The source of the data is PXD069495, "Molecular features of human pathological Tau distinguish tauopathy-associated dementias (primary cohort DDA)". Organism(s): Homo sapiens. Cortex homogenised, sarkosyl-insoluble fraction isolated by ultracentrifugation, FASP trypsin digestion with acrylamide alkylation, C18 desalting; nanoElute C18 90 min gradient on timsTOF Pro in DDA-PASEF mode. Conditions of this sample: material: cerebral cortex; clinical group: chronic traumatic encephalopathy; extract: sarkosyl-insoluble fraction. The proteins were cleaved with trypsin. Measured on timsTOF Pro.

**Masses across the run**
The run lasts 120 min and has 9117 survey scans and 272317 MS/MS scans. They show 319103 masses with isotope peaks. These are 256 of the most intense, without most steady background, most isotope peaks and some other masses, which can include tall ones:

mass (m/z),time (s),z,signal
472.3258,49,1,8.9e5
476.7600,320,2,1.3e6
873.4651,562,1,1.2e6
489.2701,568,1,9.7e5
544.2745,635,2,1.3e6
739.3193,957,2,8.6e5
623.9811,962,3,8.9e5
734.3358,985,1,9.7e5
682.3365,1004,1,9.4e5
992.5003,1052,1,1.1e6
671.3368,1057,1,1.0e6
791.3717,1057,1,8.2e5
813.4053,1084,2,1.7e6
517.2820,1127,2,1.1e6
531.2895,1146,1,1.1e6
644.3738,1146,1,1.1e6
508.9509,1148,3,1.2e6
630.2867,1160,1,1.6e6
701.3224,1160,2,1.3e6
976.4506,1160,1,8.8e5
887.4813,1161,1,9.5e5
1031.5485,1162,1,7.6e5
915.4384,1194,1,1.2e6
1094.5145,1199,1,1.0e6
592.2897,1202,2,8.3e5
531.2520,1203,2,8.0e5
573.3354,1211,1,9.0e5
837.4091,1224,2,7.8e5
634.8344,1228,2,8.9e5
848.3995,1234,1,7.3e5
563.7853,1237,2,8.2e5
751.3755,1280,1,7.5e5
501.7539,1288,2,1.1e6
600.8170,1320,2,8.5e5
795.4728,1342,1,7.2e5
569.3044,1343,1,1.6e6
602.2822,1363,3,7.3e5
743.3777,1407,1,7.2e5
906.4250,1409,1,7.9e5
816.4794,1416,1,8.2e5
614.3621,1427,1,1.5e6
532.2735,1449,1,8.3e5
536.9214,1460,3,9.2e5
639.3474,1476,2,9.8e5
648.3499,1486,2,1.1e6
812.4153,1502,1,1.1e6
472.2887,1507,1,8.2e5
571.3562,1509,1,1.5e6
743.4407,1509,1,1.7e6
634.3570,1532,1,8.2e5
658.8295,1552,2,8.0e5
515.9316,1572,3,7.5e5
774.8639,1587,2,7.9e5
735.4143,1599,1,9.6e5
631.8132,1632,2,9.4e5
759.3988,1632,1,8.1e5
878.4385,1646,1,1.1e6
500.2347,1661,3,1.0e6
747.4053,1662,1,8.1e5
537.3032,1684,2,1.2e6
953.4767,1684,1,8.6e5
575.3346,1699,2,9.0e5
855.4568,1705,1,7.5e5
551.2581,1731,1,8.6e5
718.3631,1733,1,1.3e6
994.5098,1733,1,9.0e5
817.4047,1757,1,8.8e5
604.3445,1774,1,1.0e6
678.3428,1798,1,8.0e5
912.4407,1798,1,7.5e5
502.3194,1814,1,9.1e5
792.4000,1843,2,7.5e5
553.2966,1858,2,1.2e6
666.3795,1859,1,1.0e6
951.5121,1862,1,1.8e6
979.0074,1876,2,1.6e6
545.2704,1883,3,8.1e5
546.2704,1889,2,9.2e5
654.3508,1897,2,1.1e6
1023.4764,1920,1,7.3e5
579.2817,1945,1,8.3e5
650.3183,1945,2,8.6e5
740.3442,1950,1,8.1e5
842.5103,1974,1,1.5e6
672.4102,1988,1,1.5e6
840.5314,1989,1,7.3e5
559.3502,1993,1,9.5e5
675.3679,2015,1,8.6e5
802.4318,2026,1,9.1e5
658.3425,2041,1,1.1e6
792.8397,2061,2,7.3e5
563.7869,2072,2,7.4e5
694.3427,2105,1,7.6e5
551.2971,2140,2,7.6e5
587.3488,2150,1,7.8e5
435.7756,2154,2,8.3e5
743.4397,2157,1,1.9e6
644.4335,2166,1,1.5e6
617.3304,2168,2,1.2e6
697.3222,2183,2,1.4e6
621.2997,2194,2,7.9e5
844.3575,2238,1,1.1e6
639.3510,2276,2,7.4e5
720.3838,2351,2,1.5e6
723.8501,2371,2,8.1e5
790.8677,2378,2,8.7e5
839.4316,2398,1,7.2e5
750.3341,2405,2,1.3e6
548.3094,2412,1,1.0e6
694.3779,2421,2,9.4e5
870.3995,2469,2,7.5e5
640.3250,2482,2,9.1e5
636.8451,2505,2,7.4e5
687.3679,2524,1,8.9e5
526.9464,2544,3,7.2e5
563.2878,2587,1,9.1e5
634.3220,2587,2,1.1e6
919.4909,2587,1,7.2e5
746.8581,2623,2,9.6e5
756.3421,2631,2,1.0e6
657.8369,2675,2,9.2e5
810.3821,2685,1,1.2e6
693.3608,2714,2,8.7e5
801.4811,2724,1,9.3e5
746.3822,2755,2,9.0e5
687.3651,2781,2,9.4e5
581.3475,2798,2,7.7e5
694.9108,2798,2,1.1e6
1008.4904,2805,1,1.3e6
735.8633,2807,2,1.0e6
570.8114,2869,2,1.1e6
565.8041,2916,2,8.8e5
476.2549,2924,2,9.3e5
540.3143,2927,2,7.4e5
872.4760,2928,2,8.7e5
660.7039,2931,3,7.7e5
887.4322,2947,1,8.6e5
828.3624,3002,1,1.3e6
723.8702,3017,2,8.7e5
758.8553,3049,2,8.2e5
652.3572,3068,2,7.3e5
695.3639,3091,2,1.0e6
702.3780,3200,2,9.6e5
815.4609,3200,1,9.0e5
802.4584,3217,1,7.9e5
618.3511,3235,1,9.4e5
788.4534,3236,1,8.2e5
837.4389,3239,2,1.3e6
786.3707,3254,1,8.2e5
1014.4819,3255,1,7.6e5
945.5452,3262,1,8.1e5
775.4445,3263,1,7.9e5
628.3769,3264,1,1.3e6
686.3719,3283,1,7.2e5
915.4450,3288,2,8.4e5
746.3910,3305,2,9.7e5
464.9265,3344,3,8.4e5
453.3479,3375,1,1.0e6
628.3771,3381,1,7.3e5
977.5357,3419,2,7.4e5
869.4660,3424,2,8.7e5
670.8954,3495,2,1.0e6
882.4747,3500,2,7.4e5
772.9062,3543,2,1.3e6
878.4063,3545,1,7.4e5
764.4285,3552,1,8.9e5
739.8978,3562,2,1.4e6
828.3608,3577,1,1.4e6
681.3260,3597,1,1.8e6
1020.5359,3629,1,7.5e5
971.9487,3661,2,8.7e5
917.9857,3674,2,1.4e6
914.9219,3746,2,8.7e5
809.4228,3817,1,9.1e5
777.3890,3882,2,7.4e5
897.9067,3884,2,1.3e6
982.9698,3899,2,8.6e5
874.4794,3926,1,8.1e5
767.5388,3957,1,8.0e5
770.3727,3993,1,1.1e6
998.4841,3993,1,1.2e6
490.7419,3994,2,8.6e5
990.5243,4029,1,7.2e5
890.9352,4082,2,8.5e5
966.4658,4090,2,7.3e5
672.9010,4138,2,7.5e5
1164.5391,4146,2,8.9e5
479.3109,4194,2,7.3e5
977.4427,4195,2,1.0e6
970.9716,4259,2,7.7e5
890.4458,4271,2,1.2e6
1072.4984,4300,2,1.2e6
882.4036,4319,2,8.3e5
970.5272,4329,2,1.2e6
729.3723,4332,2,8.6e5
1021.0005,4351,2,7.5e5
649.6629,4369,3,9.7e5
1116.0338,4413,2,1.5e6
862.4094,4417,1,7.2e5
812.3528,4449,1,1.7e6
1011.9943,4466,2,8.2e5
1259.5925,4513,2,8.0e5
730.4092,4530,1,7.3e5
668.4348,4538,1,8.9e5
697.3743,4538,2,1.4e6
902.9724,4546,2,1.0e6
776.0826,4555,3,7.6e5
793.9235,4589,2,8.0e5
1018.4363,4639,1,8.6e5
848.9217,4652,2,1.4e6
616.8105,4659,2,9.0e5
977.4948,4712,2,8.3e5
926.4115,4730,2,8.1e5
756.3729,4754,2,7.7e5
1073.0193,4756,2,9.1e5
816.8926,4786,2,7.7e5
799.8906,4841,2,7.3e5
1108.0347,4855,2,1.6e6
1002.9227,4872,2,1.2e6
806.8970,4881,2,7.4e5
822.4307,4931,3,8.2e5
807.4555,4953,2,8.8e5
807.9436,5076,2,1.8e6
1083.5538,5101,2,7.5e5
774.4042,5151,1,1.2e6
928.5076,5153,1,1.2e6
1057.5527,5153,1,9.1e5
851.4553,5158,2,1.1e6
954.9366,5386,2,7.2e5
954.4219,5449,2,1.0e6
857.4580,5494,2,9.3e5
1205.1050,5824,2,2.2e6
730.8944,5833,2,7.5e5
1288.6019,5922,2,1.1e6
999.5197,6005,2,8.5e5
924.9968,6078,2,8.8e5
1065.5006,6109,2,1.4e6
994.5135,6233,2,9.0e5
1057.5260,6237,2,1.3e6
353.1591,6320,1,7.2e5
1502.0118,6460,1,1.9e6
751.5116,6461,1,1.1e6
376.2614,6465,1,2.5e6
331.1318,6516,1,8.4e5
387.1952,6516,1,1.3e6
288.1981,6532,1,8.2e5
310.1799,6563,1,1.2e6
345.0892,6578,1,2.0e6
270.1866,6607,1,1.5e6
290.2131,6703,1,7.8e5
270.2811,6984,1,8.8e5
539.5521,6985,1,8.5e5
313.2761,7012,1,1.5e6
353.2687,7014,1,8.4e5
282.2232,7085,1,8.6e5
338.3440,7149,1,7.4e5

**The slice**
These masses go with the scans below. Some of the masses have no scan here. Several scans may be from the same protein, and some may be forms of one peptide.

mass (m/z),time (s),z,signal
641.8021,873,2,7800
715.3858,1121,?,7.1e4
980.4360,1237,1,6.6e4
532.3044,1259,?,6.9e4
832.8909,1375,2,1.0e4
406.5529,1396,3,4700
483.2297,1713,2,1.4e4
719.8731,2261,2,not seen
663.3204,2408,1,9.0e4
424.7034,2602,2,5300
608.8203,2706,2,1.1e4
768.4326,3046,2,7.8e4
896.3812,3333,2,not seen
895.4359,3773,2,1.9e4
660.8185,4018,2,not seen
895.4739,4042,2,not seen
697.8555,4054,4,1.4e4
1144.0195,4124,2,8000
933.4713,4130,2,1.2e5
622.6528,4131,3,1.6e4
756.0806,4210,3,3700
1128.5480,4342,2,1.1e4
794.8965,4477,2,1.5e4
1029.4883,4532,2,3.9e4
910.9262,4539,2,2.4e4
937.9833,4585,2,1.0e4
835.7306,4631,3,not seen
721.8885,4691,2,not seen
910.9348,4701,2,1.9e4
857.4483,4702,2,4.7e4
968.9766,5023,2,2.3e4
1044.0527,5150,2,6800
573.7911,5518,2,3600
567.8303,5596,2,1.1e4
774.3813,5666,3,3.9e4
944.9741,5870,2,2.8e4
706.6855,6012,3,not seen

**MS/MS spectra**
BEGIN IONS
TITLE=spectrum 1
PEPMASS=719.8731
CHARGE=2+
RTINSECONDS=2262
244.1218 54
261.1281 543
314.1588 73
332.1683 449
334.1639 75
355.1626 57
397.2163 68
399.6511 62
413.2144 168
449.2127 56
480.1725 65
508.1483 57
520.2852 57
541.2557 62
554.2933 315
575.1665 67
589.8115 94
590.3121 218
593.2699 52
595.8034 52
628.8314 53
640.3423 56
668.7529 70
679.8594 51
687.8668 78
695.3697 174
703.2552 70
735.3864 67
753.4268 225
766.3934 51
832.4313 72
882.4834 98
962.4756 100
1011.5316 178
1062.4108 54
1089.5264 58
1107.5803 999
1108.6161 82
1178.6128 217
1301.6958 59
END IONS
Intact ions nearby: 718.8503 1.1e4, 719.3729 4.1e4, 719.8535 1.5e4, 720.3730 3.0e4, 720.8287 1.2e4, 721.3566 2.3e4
Fragment ions:
413.2144 y3 +HEK
640.3423 y5 +NI
753.4268 y6 +L
1107.5803 y10
554.2933 y10^2
1178.6128 y11 +A
589.8115 y11^2
261.1281 b2 +M(+15.99)L
355.1626 int(APEG)
Top hit: M(+15.99)LAPEGALNIHEK
Estimated confidence: 90%
Could also be: none in contention

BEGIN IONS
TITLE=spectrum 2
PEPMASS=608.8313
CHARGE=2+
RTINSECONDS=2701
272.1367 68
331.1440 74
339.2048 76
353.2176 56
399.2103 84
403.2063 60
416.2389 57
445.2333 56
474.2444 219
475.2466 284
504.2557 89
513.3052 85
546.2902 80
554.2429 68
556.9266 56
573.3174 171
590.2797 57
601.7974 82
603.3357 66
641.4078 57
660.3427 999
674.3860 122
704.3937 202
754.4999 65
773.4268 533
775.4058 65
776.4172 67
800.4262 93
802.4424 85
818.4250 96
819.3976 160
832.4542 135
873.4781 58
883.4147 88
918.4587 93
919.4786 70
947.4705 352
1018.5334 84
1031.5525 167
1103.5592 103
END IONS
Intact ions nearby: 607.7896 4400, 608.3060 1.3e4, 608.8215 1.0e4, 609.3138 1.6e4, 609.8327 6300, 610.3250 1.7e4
Fragment ions:
403.2063 y3 +NNR
474.2444 y4 +A
573.3174 y5 +V
660.3427 y6 +S
773.4268 y7 +I
947.4705 y8 +C(+71.04)
1103.5592 y10 +GV
272.1367 y2-NH3
331.1440 int(GVC(+71.04))
Top hit: IGVC(+71.04)ISVANNR
Estimated confidence: 50%
Could also be: LGVC(+71.04)ISVANNR (50%)
Leucine and isoleucine cannot be told apart here.

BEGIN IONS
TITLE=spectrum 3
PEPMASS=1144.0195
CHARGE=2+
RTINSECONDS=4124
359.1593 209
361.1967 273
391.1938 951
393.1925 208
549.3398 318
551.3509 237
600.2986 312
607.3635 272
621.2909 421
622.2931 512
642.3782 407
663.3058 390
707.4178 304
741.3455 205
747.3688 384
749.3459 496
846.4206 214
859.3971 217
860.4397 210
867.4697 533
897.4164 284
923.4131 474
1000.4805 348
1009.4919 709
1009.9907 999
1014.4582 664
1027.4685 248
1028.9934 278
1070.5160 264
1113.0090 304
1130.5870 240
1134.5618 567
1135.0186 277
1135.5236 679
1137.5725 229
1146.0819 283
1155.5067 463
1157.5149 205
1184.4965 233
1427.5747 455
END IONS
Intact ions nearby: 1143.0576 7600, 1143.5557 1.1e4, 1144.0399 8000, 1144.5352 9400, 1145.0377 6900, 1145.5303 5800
Fragment ions:
361.1967 y2 +WR
663.3058 y4 +C(+71.04)Q
923.4131 y6 +PY
1184.4965 y9 +M(+15.99)GG
1427.5747 y11 +EN
1014.4582 y17^2
600.2986 b7
747.3688 b8 +F
860.4397 b9 +L
1135.0186 precursor-H2O^2
1135.5236 precursor-NH3^2
Top hit: TSAPSGVFLENM(+15.99)GGPYC(+71.04)QWR
Estimated confidence: 90%
Could also be: none in contention

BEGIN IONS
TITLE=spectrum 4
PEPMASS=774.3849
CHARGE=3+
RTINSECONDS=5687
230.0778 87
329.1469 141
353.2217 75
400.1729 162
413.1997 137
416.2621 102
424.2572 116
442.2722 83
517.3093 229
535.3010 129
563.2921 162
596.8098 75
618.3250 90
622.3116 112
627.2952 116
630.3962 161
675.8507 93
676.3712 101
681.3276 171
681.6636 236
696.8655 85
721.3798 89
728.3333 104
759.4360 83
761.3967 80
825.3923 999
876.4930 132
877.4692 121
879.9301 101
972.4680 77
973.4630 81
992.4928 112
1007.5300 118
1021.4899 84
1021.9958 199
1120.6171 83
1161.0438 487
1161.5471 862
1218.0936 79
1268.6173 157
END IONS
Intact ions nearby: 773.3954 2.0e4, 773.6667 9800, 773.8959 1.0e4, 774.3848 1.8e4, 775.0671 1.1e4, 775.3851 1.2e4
Fragment ions:
627.2952 y5
728.3333 y6 +T
825.3923 y7 +P
413.1997 y7^2
972.4680 y8 +F
353.2217 b4
676.3712 b7 +SHV
876.4930 b9 +VT
1007.5300 b10 +M
1120.6171 b11 +L
618.3250 b12^2 +D
563.2921 y5-CH4SO
761.3967 y7-CH4SO
973.4630 y8 iso1
Top hit: AALPSHVVTMLDNFPTNLHPM(+15.99)
Estimated confidence: 95%
Could also be: none in contention

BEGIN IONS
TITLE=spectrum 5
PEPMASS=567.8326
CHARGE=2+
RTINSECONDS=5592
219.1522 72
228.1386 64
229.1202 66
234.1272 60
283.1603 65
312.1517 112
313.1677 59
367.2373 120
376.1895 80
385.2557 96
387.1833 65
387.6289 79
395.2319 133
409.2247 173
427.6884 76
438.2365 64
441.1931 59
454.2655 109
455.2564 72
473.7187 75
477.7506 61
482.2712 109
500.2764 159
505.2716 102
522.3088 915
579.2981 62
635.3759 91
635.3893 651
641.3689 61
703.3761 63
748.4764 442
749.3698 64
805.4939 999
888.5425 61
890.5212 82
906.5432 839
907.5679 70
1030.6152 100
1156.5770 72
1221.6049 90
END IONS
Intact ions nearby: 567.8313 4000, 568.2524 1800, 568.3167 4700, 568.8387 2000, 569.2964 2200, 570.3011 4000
Fragment ions:
409.2247 y3 +FSR
522.3088 y4 +L
635.3893 y5 +L
748.4764 y6 +L
805.4939 y7 +G
906.5432 y8 +T
229.1202 b2 +DL
387.1833 b4 +TG
500.2764 b5 +L
505.2716 y4-NH3
888.5425 y8-H2O
312.1517 b3-H2O
482.2712 b5-H2O
Top hit: DLTGLLLFSR
Estimated confidence: 99%
Could also be: none in contention

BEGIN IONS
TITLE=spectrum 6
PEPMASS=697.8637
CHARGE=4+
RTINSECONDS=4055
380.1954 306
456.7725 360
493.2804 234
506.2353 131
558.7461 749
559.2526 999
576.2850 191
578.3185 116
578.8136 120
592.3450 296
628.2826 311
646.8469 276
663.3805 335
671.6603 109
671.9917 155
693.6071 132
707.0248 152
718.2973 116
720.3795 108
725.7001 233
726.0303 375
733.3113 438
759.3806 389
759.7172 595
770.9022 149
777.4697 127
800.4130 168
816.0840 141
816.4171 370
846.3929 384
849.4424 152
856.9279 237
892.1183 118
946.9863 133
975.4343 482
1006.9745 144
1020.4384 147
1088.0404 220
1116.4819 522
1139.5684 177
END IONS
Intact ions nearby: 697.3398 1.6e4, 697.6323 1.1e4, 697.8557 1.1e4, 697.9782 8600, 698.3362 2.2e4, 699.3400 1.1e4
Fragment ions:
456.7725 y8^2
578.3185 y10^2 +QD
646.8469 y11^2 +H
720.3795 y12^2 +F
770.9022 y13^2 +T
856.9279 y15^2 +GD
1006.9745 y18^2 +GNE
671.6603 y18^3
849.4424 y23^3
380.1954 b3 +(+42.01)-SIH
493.2804 b4 +I
592.3450 b5 +V
663.3805 b6 +A
1139.5684 y21-H2O^2
693.6071 precursor-NH3^4
671.9917 y18^3 iso1
Top hit: (+42.01)-SIHIVALGNEGDTFHQDNRPSGLIR
Estimated confidence: 99%
Could also be: none in contention

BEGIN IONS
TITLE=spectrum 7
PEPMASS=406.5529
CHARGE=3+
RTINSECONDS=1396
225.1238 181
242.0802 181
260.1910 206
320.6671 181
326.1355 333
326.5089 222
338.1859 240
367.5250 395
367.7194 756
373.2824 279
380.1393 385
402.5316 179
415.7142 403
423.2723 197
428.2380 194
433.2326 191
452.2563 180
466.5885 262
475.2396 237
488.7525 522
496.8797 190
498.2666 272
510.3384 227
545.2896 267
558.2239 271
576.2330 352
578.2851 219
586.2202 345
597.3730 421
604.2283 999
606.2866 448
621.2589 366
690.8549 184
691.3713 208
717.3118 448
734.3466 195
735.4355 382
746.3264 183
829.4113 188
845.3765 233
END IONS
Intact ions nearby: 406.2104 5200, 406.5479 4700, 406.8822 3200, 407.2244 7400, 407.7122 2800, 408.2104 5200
Fragment ions:
373.2824 y3 +LLK
510.3384 y4 +H
597.3730 y5 +S
367.7194 y6^2 +H
225.1238 b2 +(-18.01)-EL
845.3765 b7
488.7525 y8-NH3^2
338.1859 int(SHL)
475.2396 int(HSHL)
Top hit: (-18.01)-ELQMHSHLLK
Estimated confidence: 60%
Could also be: none in contention

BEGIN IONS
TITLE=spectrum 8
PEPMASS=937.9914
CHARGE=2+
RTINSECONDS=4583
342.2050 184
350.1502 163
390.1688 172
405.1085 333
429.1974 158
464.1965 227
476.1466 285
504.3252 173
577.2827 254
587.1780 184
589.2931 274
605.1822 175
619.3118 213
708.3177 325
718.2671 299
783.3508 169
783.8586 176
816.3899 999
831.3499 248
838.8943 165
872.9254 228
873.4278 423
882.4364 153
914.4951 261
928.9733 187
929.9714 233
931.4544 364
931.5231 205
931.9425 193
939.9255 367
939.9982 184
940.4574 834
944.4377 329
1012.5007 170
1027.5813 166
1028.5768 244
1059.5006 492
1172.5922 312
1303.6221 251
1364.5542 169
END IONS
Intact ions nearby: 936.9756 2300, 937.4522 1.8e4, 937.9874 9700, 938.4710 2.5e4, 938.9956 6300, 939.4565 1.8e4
Fragment ions:
928.9733 precursor-H2O^2
Top hit: FVPQEM(+15.99)GPHTVAVKYR
Estimated confidence: 35%
Could also be: none in contention

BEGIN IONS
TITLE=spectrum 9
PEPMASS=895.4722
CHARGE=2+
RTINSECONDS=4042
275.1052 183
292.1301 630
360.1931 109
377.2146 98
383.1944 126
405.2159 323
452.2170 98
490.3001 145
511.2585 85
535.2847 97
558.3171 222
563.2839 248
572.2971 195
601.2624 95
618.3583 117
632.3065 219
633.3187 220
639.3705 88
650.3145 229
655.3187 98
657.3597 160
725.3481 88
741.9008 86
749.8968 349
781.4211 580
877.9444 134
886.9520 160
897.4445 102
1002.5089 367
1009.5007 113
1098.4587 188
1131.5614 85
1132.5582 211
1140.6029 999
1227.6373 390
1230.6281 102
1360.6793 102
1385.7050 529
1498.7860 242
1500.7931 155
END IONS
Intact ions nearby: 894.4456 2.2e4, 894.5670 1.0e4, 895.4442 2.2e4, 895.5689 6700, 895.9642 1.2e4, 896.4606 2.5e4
Fragment ions:
377.2146 y3 +TTR
490.3001 y4 +L
618.3583 y5 +Q
781.4211 y6 +Y
1140.6029 y9 +PYV
1227.6373 y10 +S
1385.7050 y12 +GT
1498.7860 y13 +L
749.8968 y13^2
292.1301 b2 +YQ
405.2159 b3 +L
563.2839 b5 +GT
650.3145 b6 +S
1009.5007 b9 +PYV
360.1931 y3-NH3
275.1052 b2-NH3
632.3065 b6-H2O
535.2847 a5
886.9520 precursor-NH3^2
Top hit: YQLGTSPYVYQLTTR
Estimated confidence: 90%
Could also be: none in contention

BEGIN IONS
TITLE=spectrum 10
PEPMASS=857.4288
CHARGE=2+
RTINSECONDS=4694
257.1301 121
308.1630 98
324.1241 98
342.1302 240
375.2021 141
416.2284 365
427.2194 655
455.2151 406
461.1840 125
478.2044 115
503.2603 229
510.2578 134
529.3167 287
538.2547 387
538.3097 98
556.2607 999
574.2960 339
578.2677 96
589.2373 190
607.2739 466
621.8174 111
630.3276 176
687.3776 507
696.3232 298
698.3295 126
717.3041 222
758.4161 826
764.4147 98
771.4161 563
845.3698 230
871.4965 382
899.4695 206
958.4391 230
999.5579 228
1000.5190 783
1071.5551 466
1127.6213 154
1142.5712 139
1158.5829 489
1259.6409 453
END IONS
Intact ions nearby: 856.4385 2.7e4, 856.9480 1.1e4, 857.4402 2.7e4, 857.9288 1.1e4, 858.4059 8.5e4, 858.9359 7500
Fragment ions: nothing assigned
Top hit: unassigned

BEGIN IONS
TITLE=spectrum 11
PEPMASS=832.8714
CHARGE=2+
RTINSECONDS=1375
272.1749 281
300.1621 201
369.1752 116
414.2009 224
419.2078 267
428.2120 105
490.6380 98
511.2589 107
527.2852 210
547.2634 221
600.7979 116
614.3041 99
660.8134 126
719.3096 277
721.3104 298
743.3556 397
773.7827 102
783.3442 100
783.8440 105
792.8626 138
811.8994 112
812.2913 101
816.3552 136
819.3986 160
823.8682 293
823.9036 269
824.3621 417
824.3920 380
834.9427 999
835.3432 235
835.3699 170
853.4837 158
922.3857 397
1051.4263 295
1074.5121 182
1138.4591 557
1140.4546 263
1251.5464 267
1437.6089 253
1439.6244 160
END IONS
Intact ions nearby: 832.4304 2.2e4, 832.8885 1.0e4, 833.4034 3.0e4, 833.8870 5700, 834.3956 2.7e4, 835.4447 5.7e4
Fragment ions:
272.1749 y2 +PR
419.2078 y3 +M(+15.99)
547.2634 y5 +GA
721.3104 y6 +C(+71.04)
835.3432 y7 +N
922.3857 y8 +S
1051.4263 y9 +E
1138.4591 y10 +S
1251.5464 y11 +L
1437.6089 y13 +GE
719.3096 y13^2
783.3442 y14^2 +Q
414.2009 b4
527.2852 b5 +L
614.3041 b6 +S
743.3556 b7 +E
823.8682 precursor-H2O^2
824.3621 precursor-NH3^2
428.2120 int(QGEL)
783.8440 y14^2 iso1
Top hit: VQGELSESNC(+71.04)GAM(+15.99)PR
Estimated confidence: 99%
Could also be: none in contention

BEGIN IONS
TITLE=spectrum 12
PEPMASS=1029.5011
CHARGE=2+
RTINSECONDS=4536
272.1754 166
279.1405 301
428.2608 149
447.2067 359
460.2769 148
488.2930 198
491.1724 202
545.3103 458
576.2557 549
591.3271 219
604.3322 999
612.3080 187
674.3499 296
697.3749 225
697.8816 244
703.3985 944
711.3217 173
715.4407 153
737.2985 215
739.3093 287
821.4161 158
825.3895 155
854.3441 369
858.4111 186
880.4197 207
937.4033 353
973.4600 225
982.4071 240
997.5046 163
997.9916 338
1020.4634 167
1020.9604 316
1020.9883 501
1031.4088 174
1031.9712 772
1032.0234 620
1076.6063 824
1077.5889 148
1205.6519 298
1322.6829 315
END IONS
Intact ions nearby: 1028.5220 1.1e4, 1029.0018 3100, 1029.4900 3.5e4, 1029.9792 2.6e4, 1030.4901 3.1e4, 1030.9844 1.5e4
Fragment ions:
460.2769 y4
604.3322 y6 +GS
703.3985 y7 +V
1076.6063 y10 +PLY
447.2067 b3 +IWM(+15.99)
576.2557 b4 +E
739.3093 b5 +Y
854.3441 b6 +D
982.4071 b7 +Q
272.1754 a2
711.3217 a5
997.5046 precursor-CH4SO^2
1020.9883 precursor-NH3^2
Top hit: IWM(+15.99)EYDQPLYVGSAELK
Estimated confidence: 95%
Could also be: none in contention

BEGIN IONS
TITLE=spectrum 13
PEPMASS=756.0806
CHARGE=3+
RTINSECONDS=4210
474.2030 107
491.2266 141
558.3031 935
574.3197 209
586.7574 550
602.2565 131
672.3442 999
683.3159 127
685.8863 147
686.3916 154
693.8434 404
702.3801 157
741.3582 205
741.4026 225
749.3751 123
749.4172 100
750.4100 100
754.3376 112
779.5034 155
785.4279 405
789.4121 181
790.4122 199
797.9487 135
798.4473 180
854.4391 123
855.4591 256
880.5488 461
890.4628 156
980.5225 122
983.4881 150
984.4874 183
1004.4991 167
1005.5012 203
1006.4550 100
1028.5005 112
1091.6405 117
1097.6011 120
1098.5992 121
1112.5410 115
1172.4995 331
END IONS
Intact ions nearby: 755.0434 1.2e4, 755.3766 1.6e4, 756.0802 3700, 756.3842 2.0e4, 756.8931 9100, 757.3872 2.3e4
Fragment ions:
558.3031 y5
672.3442 y6 +N
785.4279 y7 +I
1028.5005 y9 +DQ
693.8434 y13^2
779.5034 b7
880.5488 b8 +T
1091.6405 b11 +PGG
741.4026 b14^2 +FDQ
797.9487 b15^2 +I
980.5225 b19-H2O^2
750.4100 precursor-NH3^3
602.2565 int(PGGFDQ)
798.4473 b15^2 iso1
Top hit: KPVILEVTPGGFDQINPATNR
Estimated confidence: 90%
Could also be: none in contention
Probable second peptide in the scan: EIHDFVLEQFNTSQGELQK, charge 3, m/z 754.71; its peaks: y5 574.3197, y6 702.3801, b6 741.3582, y7 789.4121, b7 854.4391, y8 890.4628, b8 983.4881, y9 1004.4991

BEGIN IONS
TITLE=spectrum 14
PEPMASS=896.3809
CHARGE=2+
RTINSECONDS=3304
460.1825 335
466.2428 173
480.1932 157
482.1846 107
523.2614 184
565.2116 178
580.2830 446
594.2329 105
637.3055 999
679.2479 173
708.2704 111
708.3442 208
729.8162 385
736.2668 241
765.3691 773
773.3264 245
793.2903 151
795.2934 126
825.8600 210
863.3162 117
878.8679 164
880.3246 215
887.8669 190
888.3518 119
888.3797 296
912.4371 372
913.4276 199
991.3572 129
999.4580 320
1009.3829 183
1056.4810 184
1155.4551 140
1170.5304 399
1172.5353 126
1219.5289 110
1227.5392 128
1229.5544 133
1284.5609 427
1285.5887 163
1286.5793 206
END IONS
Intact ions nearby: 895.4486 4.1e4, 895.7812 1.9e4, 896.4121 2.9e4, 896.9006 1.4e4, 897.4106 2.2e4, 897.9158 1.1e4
Fragment ions:
466.2428 y4
523.2614 y5 +G
580.2830 y6 +G
708.2704 b9-H2O
887.8669 precursor-NH3^2
Top hit: (+27.99)-SSGSGGGAHC(+71.04)GPGTGGFGSR
Estimated confidence: 30%
Could also be: none in contention

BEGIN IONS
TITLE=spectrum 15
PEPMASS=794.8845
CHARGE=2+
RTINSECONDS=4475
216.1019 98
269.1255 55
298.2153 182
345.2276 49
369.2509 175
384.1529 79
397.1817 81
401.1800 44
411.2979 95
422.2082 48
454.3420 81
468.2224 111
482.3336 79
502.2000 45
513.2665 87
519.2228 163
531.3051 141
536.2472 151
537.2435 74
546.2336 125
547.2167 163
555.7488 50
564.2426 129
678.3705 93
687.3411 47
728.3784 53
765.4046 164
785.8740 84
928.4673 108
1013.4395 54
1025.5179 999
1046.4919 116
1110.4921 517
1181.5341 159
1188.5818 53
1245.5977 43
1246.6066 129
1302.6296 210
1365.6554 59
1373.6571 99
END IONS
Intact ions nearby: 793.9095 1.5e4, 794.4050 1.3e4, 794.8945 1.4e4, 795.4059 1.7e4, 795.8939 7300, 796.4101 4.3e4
Fragment ions:
345.2276 y3 +IGR
531.3051 y4 +W
678.3705 y5 +F
765.4046 y6 +S
928.4673 y7 +Y
1025.5179 y8 +P
513.2665 y8^2
1188.5818 y9 +Y
1245.5977 y10 +G
1302.6296 y11 +G
1373.6571 y12 +A
687.3411 y12^2
216.1019 b2 +NT
401.1800 b5 +AGG
564.2426 b6 +Y
269.1255 b3-H2O
384.1529 b5-NH3
546.2336 b6-H2O
547.2167 b6-NH3
536.2472 a6
785.8740 precursor-H2O^2
Top hit: NTAGGYPYSFWIGR
Estimated confidence: 99%
Could also be: none in contention

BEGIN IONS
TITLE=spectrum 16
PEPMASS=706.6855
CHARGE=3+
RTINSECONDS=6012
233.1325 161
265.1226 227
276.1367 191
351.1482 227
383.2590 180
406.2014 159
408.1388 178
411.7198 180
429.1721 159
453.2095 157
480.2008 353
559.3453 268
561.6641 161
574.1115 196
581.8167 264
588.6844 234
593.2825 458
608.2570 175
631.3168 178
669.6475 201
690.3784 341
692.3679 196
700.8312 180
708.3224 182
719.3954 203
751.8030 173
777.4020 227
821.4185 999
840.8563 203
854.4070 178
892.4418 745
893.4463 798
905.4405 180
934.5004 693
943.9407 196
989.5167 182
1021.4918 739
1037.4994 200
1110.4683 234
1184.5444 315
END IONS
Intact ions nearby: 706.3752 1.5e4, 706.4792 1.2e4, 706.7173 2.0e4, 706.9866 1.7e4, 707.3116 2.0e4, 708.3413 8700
Fragment ions:
559.3453 y5
690.3784 y6 +M
777.4020 y7 +S
892.4418 y8 +D
1021.4918 y9 +E
1184.5444 y10 +Y
708.3224 b5
821.4185 b6 +L
934.5004 b7 +I
854.4070 y14-H2O^2
408.1388 int(YED)
893.4463 y8 iso1
Top hit: TKYWELIYEDSMDLIAK
Estimated confidence: 99%
Could also be: none in contention

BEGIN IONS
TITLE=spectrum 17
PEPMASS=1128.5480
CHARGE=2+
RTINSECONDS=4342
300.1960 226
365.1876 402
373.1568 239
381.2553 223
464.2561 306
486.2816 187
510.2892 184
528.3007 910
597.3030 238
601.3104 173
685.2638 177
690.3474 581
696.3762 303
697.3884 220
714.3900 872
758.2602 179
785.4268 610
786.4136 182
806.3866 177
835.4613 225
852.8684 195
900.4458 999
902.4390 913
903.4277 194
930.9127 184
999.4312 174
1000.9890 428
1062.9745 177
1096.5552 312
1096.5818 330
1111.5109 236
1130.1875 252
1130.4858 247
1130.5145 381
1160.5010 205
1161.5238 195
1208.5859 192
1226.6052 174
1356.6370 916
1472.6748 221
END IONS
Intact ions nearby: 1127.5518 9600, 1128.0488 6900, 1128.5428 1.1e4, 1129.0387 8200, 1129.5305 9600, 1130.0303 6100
Fragment ions:
365.1876 y3 +M(+15.99)AK
464.2561 y4 +V
690.3474 y6 +PE
902.4390 y8 +PD
1160.5010 y10 +EE
1356.6370 y12 +PV
300.1960 b3 +VVT
528.3007 b5 +VE
714.3900 b6 +W
785.4268 b7 +A
900.4458 b8 +D
1096.5552 b10 +PV
381.2553 b4-H2O
510.2892 b5-H2O
696.3762 b6-H2O
Top hit: VVTVEWADPVEEPDPEVM(+15.99)AK
Estimated confidence: 99%
Could also be: none in contention

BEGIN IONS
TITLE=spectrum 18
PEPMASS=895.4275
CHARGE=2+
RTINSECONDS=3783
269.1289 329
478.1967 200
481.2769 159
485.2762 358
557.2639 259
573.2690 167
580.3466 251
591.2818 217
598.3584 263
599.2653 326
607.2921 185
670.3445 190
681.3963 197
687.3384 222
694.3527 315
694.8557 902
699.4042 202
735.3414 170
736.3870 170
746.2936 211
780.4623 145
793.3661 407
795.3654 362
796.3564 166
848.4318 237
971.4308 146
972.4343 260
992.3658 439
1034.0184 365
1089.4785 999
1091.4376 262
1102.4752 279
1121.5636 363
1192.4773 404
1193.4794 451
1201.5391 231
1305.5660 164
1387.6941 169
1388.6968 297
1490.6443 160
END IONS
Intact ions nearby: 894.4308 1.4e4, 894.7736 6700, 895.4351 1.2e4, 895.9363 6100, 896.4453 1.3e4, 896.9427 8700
Fragment ions:
599.2653 y5
746.2936 y6 +M(+15.99)
992.3658 y8 +DM
1091.4376 y9 +V
1192.4773 y10 +T
1305.5660 y11 +I
1490.6443 y13 +GQ
795.3654 y14^2 +V
485.2762 b5
598.3584 b6 +I
699.4042 b7 +T
580.3466 b6-H2O
681.3963 b7-H2O
780.4623 b8-H2O
1193.4794 y10 iso1
Top hit: TVVGQITVDMM(+15.99)YGGM(+15.99)R
Estimated confidence: 90%
Could also be: TVVGQITVDM(+15.99)MYGGM(+15.99)R (5%)
The site of the modification is ambiguous.
Probable second peptide in the scan: LADEQLSSVIQDM(+15.99)AVR, charge 2, m/z 895.96; its peaks: y5 607.2921, b6 670.3445, y7 848.4318, y10 1121.5636

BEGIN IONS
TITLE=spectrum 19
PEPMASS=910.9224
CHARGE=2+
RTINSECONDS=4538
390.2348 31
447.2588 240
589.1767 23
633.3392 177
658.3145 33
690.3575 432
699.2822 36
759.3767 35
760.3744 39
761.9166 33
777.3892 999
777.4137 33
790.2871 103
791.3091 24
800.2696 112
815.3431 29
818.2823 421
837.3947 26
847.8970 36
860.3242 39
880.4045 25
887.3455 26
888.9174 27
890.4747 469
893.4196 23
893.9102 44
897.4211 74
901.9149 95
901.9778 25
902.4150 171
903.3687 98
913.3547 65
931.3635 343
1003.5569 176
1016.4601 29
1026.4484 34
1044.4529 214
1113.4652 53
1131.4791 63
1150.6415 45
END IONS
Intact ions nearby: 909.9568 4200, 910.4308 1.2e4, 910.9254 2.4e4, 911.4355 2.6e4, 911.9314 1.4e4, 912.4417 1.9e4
Fragment ions: nothing assigned
Top hit: not identified

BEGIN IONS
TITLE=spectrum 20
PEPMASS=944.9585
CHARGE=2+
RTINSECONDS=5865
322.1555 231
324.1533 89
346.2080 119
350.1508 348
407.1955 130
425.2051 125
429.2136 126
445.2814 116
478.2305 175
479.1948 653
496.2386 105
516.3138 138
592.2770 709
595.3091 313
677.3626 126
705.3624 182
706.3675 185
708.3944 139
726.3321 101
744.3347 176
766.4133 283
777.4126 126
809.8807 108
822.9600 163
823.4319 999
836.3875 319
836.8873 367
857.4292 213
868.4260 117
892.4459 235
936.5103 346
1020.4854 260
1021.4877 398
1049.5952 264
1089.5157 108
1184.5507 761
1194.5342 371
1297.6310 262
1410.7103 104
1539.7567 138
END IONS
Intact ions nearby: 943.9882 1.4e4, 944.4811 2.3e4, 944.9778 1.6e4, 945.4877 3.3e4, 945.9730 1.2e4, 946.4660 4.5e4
Compared with scan 16, the neutral mass is about 229.13 Da lighter. Shared peaks include that scan's y7, y8, y9 and y10. Moved by the same mass: scan 16's b5 to 479.1948 (b3 here), b6 to 592.2770 (b4 here), b7 to 705.3624 (b5 here).
Fragment ions:
777.4126 y7
892.4459 y8 +D
1021.4877 y9 +E
1184.5507 y10 +Y
1297.6310 y11 +I
1410.7103 y12 +L
1539.7567 y13 +E
350.1508 b2 +YW
479.1948 b3 +E
592.2770 b4 +L
705.3624 b5 +I
868.4260 b6 +Y
322.1555 a2
677.3626 a5
429.2136 int(WEL)
Top hit: YWELIYEDSMDLIAK
Estimated confidence: 99%
Could also be: none in contention

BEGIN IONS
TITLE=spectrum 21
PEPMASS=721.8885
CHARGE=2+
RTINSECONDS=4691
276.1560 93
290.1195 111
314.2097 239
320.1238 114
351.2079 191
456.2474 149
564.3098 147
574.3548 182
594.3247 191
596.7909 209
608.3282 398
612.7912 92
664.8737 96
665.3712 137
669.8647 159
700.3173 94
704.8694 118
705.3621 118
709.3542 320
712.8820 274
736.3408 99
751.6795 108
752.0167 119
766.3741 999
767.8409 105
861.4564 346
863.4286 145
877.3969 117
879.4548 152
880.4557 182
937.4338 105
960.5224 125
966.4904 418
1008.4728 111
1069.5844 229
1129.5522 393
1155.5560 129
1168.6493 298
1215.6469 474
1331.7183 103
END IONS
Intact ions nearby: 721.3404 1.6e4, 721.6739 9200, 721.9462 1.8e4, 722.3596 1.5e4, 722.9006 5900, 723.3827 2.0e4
Fragment ions:
276.1560 y2 +EK
861.4564 y7
960.5224 y8 +V
1215.6469 y11 +ATT(-18.01)
608.3282 y11^2
664.8737 y12^2 +L
564.3098 b6-H2O
712.8820 precursor-H2O^2
665.3712 y12^2 iso1
Top hit: NLATT(-18.01)VTEEILEK
Estimated confidence: 20%
Could also be: NLAT(-18.01)TVTEEILEK (20%)
The site of the modification is ambiguous.

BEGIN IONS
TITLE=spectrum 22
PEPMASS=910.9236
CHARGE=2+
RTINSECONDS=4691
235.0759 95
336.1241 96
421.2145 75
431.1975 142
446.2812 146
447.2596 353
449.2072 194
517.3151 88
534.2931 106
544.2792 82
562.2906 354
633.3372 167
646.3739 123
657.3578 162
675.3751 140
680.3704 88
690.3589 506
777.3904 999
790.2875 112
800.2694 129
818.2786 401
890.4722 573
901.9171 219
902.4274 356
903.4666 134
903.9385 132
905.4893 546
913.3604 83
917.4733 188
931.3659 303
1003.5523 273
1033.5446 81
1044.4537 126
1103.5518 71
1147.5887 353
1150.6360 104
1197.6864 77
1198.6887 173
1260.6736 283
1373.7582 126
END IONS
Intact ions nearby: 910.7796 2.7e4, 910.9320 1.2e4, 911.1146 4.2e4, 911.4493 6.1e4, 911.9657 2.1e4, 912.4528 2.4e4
Fragment ions:
562.2906 y4
690.3589 y5 +Q
777.3904 y6 +S
890.4722 y7 +I
931.3659 b7
1044.4537 b8 +I
544.2792 y4-H2O
913.3604 b7-H2O
901.9171 precursor-H2O^2
902.4274 precursor-NH3^2
Top hit: PC(+71.04)PFWNDISQC(+71.04)GRR
Estimated confidence: 40%
Could also be: none in contention

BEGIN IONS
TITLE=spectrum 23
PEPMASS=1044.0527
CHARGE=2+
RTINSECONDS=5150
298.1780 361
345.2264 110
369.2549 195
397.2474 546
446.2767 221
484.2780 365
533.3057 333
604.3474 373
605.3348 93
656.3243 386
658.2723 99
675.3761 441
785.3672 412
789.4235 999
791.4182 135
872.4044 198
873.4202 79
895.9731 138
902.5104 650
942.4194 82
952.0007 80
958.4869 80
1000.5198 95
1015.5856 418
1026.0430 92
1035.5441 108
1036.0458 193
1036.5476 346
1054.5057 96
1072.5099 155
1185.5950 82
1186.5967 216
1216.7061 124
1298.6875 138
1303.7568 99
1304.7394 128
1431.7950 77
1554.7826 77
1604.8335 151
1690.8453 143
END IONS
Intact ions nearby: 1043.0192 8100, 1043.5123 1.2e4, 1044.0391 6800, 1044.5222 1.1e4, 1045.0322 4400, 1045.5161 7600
Fragment ions:
345.2264 y3 +VAR
446.2767 y4 +T
533.3057 y5 +S
604.3474 y6 +A
675.3761 y7 +A
789.4235 y8 +N
902.5104 y9 +L
1015.5856 y10 +L
1431.7950 y14
1690.8453 y17 +SGD
952.0007 y19^2 +LV
1000.5198 y20^2 +P
298.1780 b3 +SPL
397.2474 b4 +V
484.2780 b5 +S
656.3243 b7 +GD
785.3672 b8 +E
872.4044 b9 +S
1072.5099 b11 +SL
1185.5950 b12 +L
1298.6875 b13 +L
1554.7826 b16 +NAA
1054.5057 b11-H2O
1035.5441 precursor-NH3^2
1036.0458 precursor-NH3^2 iso1
1036.5476 precursor-NH3^2 iso2
Top hit: SPLVSGDESSLLLNAASTVAR
Estimated confidence: 99%
Could also be: none in contention

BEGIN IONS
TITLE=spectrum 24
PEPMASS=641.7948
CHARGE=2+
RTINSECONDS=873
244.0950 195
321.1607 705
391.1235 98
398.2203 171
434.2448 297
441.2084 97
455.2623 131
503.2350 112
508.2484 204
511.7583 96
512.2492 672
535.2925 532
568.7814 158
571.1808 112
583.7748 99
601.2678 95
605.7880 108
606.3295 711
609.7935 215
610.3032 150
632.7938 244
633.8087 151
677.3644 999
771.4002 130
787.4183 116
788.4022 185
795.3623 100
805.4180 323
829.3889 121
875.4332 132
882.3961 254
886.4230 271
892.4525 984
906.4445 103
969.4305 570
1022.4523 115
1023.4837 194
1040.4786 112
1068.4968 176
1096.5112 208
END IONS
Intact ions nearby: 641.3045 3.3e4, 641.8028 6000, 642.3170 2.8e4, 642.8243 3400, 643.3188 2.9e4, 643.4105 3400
Fragment ions:
321.1607 y2 +C(+71.04)K
434.2448 y3 +I
535.2925 y4 +T
606.3295 y5 +A
677.3644 y6 +A
805.4180 y7 +Q
892.4525 y8 +S
1096.5112 y10 +GM(+15.99)
244.0950 b3 +GEG
391.1235 b4 +M(+15.99)
787.4183 y7-H2O
788.4022 y7-NH3
875.4332 y8-NH3
1022.4523 y9-NH3
609.7935 precursor-CH4SO^2
632.7938 precursor-H2O^2
Top hit: GEGM(+15.99)SQAATIC(+71.04)K
Estimated confidence: 99%
Could also be: none in contention

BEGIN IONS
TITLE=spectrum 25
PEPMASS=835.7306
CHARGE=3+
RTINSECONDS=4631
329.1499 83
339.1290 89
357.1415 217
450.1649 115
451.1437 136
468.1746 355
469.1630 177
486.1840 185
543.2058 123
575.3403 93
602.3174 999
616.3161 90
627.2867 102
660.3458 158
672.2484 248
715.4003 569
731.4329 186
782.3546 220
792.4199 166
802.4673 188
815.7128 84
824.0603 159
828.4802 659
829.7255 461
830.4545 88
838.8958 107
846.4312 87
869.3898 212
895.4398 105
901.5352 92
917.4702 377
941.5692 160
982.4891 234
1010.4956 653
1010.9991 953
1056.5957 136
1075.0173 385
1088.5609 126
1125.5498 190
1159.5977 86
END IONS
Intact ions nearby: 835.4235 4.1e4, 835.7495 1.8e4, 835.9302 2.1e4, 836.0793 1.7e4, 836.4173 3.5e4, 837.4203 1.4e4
Fragment ions:
660.3458 y6
830.4545 y8 +GL
627.2867 b5
869.3898 b7 +NQ
829.7255 precursor-H2O^3
Top hit: HQDVFNQPTLNSFM(+15.99)GLGQAAWK
Estimated confidence: 60%
Could also be: none in contention
Probable second peptide in the scan: AKPYEGSILEADC(+71.04)DILIPAASEK, charge 3, m/z 835.43; its peaks: y6 602.3174, y7 715.4003, y8 828.4802, b8 846.4312, y9 941.5692, y10 1056.5957, b10 1088.5609, b11 1159.5977

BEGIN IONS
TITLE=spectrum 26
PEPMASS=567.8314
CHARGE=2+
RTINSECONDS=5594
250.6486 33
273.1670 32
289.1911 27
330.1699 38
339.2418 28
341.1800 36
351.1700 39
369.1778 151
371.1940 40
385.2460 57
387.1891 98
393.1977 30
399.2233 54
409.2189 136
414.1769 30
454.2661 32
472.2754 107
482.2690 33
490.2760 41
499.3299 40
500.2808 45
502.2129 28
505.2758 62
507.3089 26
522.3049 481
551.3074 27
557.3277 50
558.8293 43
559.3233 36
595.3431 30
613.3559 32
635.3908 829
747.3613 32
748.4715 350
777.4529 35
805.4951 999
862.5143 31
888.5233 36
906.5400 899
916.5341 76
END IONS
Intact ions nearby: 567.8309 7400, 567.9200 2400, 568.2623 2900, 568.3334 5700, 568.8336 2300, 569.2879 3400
Same precursor as scan 5 and at about the same time. The peaks in common include scan 5's b4, b5, y3, y4, y5, y6, y7 and y8.
Fragment ions:
409.2189 y3 +FSR
522.3049 y4 +L
635.3908 y5 +L
748.4715 y6 +L
805.4951 y7 +G
906.5400 y8 +T
330.1699 b3 +DLT
387.1891 b4 +G
500.2808 b5 +L
613.3559 b6 +L
505.2758 y4-NH3
888.5233 y8-H2O
369.1778 b4-H2O
482.2690 b5-H2O
595.3431 b6-H2O
472.2754 a5
558.8293 precursor-H2O^2
559.3233 precursor-NH3^2
385.2460 int(LTGL)
Top hit: DLTGLLLFSR
Estimated confidence: 99%
Could also be: none in contention

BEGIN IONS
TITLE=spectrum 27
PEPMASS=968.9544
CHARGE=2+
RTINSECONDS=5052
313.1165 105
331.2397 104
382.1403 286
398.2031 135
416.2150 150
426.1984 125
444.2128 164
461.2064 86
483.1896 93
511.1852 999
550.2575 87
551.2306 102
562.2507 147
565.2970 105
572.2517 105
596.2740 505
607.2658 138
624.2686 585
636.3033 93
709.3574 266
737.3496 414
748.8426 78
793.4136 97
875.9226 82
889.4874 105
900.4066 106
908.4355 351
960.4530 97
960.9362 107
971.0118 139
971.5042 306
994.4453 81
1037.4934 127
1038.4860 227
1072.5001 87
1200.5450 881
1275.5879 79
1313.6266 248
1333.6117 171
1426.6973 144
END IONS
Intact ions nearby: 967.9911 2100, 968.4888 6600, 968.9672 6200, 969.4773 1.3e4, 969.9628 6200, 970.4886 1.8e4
Fragment ions:
331.2397 y3 +IAK
793.4136 y7
908.4355 y8 +D
1037.4934 y9 +E
1200.5450 y10 +Y
1313.6266 y11 +I
1426.6973 y12 +L
382.1403 b2 +YW(+31.99)
511.1852 b3 +E
624.2686 b4 +L
737.3496 b5 +I
900.4066 b6 +Y
483.1896 a3
596.2740 a4
709.3574 a5
960.4530 precursor-NH3^2
461.2064 int(W(+31.99)EL)
Top hit: YW(+31.99)ELIYEDSM(+15.99)DLIAK
Estimated confidence: 90%
Could also be: none in contention

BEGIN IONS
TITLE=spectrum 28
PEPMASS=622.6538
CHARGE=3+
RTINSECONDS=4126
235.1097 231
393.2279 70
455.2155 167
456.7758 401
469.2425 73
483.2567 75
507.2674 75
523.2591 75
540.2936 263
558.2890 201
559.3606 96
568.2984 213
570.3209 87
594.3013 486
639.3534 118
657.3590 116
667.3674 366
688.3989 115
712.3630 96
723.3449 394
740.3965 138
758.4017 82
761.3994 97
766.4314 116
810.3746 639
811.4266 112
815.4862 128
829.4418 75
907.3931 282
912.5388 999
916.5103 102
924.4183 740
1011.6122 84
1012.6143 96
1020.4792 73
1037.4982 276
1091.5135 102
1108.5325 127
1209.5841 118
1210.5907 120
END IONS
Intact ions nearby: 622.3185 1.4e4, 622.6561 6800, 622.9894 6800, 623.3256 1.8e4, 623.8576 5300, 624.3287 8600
Fragment ions:
393.2279 y3 +FAR
507.2674 y4 +N
594.3013 y5 +S
723.3449 y6 +E
810.3746 y7 +S
924.4183 y8 +N
1037.4982 y9 +L
1108.5325 y10 +A
1209.5841 y11 +T
558.2890 b6
657.3590 b7 +V
758.4017 b8 +T
829.4418 b9 +A
907.3931 y8-NH3
1020.4792 y9-NH3
1091.5135 y10-NH3
469.2425 b5-H2O
639.3534 b7-H2O
740.3965 b8-H2O
811.4266 b9-H2O
1210.5907 y11 iso1
Top hit: SQLSAAVTALNSESNFAR
Estimated confidence: 99%
Could also be: none in contention

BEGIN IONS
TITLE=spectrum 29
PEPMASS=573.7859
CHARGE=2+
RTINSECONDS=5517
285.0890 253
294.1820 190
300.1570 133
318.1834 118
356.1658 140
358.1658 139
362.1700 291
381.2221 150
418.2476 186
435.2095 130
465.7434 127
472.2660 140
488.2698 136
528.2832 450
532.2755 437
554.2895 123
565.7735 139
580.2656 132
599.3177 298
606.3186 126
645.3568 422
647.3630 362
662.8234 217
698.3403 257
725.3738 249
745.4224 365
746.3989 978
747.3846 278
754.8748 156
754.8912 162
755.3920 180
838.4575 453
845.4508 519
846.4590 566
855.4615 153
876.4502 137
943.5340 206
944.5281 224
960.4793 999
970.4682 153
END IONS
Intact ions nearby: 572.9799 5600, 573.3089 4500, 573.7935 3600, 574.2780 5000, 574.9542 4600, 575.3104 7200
Fragment ions:
294.1820 y2 +FK
528.2832 y4 +FS
599.3177 y5 +A
300.1570 y5^2
746.3989 y6 +F
845.4508 y7 +V
960.4793 y8 +D
318.1834 int(VFA)
362.1700 int(DVF)
846.4590 y7 iso1
Top hit: WDVFAFSFK
Estimated confidence: 99%
Could also be: none in contention

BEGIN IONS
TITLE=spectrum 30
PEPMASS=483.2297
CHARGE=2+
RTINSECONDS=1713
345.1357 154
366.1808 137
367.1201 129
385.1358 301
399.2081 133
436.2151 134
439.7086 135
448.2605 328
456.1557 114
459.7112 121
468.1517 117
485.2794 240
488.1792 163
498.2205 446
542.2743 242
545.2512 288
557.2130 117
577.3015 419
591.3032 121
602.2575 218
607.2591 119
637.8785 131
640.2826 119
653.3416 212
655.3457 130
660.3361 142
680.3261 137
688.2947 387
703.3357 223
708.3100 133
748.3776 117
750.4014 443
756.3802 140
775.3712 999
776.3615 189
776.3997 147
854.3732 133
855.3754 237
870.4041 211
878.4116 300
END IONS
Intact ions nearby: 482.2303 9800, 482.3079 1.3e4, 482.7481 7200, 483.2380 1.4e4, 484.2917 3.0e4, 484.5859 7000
Fragment ions:
448.2605 y4
577.3015 y5 +E
660.3361 y6 +T(-18.01)
878.4116 y8 +MS
439.7086 y8^2
688.2947 b7
Top hit: SMST(-18.01)EGLMK
Estimated confidence: 85%
Could also be: none in contention

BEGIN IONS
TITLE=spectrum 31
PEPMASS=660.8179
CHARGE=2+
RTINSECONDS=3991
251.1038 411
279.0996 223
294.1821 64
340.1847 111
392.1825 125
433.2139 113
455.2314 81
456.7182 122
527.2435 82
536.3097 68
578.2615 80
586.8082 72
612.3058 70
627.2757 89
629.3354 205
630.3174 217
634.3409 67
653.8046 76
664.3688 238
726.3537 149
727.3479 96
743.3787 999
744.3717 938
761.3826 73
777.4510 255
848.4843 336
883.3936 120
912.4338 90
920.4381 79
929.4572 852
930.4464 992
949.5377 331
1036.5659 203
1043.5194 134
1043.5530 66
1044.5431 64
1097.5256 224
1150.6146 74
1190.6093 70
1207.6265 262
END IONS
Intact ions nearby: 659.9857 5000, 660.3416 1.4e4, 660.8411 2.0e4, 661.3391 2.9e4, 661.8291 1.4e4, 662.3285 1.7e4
Fragment ions:
433.2139 y4
629.3354 y6 +T(-18.01)L
743.3787 y7 +N
929.4572 y8 +W
279.0996 b2 +DY
392.1825 b3 +I
578.2615 b4 +W
612.3058 y6-NH3
726.3537 y7-NH3
912.4338 y8-NH3
456.7182 y8-NH3^2
251.1038 a2
Top hit: DYIWNT(-18.01)LNSGR
Estimated confidence: 85%
Could also be: none in contention

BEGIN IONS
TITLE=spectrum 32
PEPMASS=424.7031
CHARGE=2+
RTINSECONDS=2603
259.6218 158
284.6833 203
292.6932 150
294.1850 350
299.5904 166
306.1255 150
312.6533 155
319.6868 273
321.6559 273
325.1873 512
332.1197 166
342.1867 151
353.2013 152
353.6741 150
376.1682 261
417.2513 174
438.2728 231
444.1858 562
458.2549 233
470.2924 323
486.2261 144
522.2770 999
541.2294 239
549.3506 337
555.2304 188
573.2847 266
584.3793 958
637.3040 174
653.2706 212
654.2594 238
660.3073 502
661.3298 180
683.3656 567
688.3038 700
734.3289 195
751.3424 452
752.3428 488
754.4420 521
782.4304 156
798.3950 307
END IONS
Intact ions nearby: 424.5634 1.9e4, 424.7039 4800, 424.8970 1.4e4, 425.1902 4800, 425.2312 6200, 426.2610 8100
Fragment ions:
294.1850 y2 +FK
522.2770 y4 +PM
637.3040 y5 +D
751.3424 y6 +N
555.2304 b5
734.3289 y6-NH3
Top hit: PNDPMFK
Estimated confidence: 95%
Could also be: none in contention

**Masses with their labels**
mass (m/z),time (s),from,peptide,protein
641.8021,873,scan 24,GEGM(+15.99)SQAATIC(+71.04)K,FAH
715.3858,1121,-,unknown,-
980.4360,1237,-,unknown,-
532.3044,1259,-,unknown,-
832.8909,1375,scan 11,VQGELSESNC(+71.04)GAM(+15.99)PR,CNTNAP1
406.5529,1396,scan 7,(-18.01)-ELQMHSHLLK (uncertain),"DHTKD1, if the peptide is right"
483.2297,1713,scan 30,SMST(-18.01)EGLMK,CS
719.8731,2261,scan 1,M(+15.99)LAPEGALNIHEK,PITPNA
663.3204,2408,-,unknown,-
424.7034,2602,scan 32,PNDPMFK,CS
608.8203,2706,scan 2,IGVC(+71.04)ISVANNR (I or L uncertain),HNRNPR (or a close relative)
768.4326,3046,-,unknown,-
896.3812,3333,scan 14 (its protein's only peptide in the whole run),(+27.99)-SSGSGGGAHC(+71.04)GPGTGGFGSR (only a guess),"KRT79 (or a close relative), a contaminant, if the peptide is right (rests on one peptide)"
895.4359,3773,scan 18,TVVGQITVDMM(+15.99)YGGM(+15.99)R (site uncertain),CS
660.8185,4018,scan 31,DYIWNT(-18.01)LNSGR,CS
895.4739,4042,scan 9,YQLGTSPYVYQLTTR,CNTNAP1
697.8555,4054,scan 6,(+42.01)-SIHIVALGNEGDTFHQDNRPSGLIR,RHOBTB3
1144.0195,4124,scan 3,TSAPSGVFLENM(+15.99)GGPYC(+71.04)QWR,CNTNAP1
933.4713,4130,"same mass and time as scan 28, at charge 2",SQLSAAVTALNSESNFAR,CS
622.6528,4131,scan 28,SQLSAAVTALNSESNFAR,CS
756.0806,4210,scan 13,KPVILEVTPGGFDQINPATNR,DNAJC13
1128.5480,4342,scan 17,VVTVEWADPVEEPDPEVM(+15.99)AK,HNRNPR
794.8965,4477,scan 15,NTAGGYPYSFWIGR,CNTNAP1
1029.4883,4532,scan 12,IWM(+15.99)EYDQPLYVGSAELK,CNTNAP1
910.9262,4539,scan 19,unknown,-
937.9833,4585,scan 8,FVPQEM(+15.99)GPHTVAVKYR (only a guess),-
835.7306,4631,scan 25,HQDVFNQPTLNSFM(+15.99)GLGQAAWK (uncertain),"FAH, if the peptide is right"
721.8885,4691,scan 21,NLATT(-18.01)VTEEILEK (only a guess),"HNRNPR, if the peptide is right"
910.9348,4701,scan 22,PC(+71.04)PFWNDISQC(+71.04)GRR (only a guess),"ERO1A, if the peptide is right"
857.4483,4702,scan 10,unknown,-
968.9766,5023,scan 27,YW(+31.99)ELIYEDSM(+15.99)DLIAK,CS
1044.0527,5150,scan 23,SPLVSGDESSLLLNAASTVAR,RHOBTB3
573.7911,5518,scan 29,WDVFAFSFK,CNTNAP1
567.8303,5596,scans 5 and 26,DLTGLLLFSR,CNTNAP1
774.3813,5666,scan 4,AALPSHVVTMLDNFPTNLHPM(+15.99),CS
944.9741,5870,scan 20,YWELIYEDSMDLIAK,CS
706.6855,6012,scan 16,TKYWELIYEDSMDLIAK,CS

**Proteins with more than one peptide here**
- Scans 2 and 17: 2 peptides of Heterogeneous nuclear ribonucleoprotein R (HNRNPR, O43390). These scans cover residues 237-247 and 320-339 of its 633 residues. 1 of the peptides could also come from a close relative. Scan 21 may belong here too.
- Scans 3, 5, 9, 11, 12, 15, 26 and 29: 7 peptides of Contactin-associated protein 1 (CNTNAP1, P78357). These scans cover residues 196-204, 393-402, 684-697, 815-834, 907-923, 1122-1136 and 1241-1255 of its 1384 residues.
- Scans 4, 16, 18, 20, 27, 28, 30, 31 and 32: 8 peptides of Citrate synthase, mitochondrial (CS, O75390). These scans cover residues 58-73, 145-183, 192-208, 330-340, 369-375 and 451-459 of its 466 residues.
- Scans 6 and 23: 2 peptides of Rho-related BTB domain-containing protein 3 (RHOBTB3, O94955). These scans cover residues 2-26 and 32-52 of its 611 residues.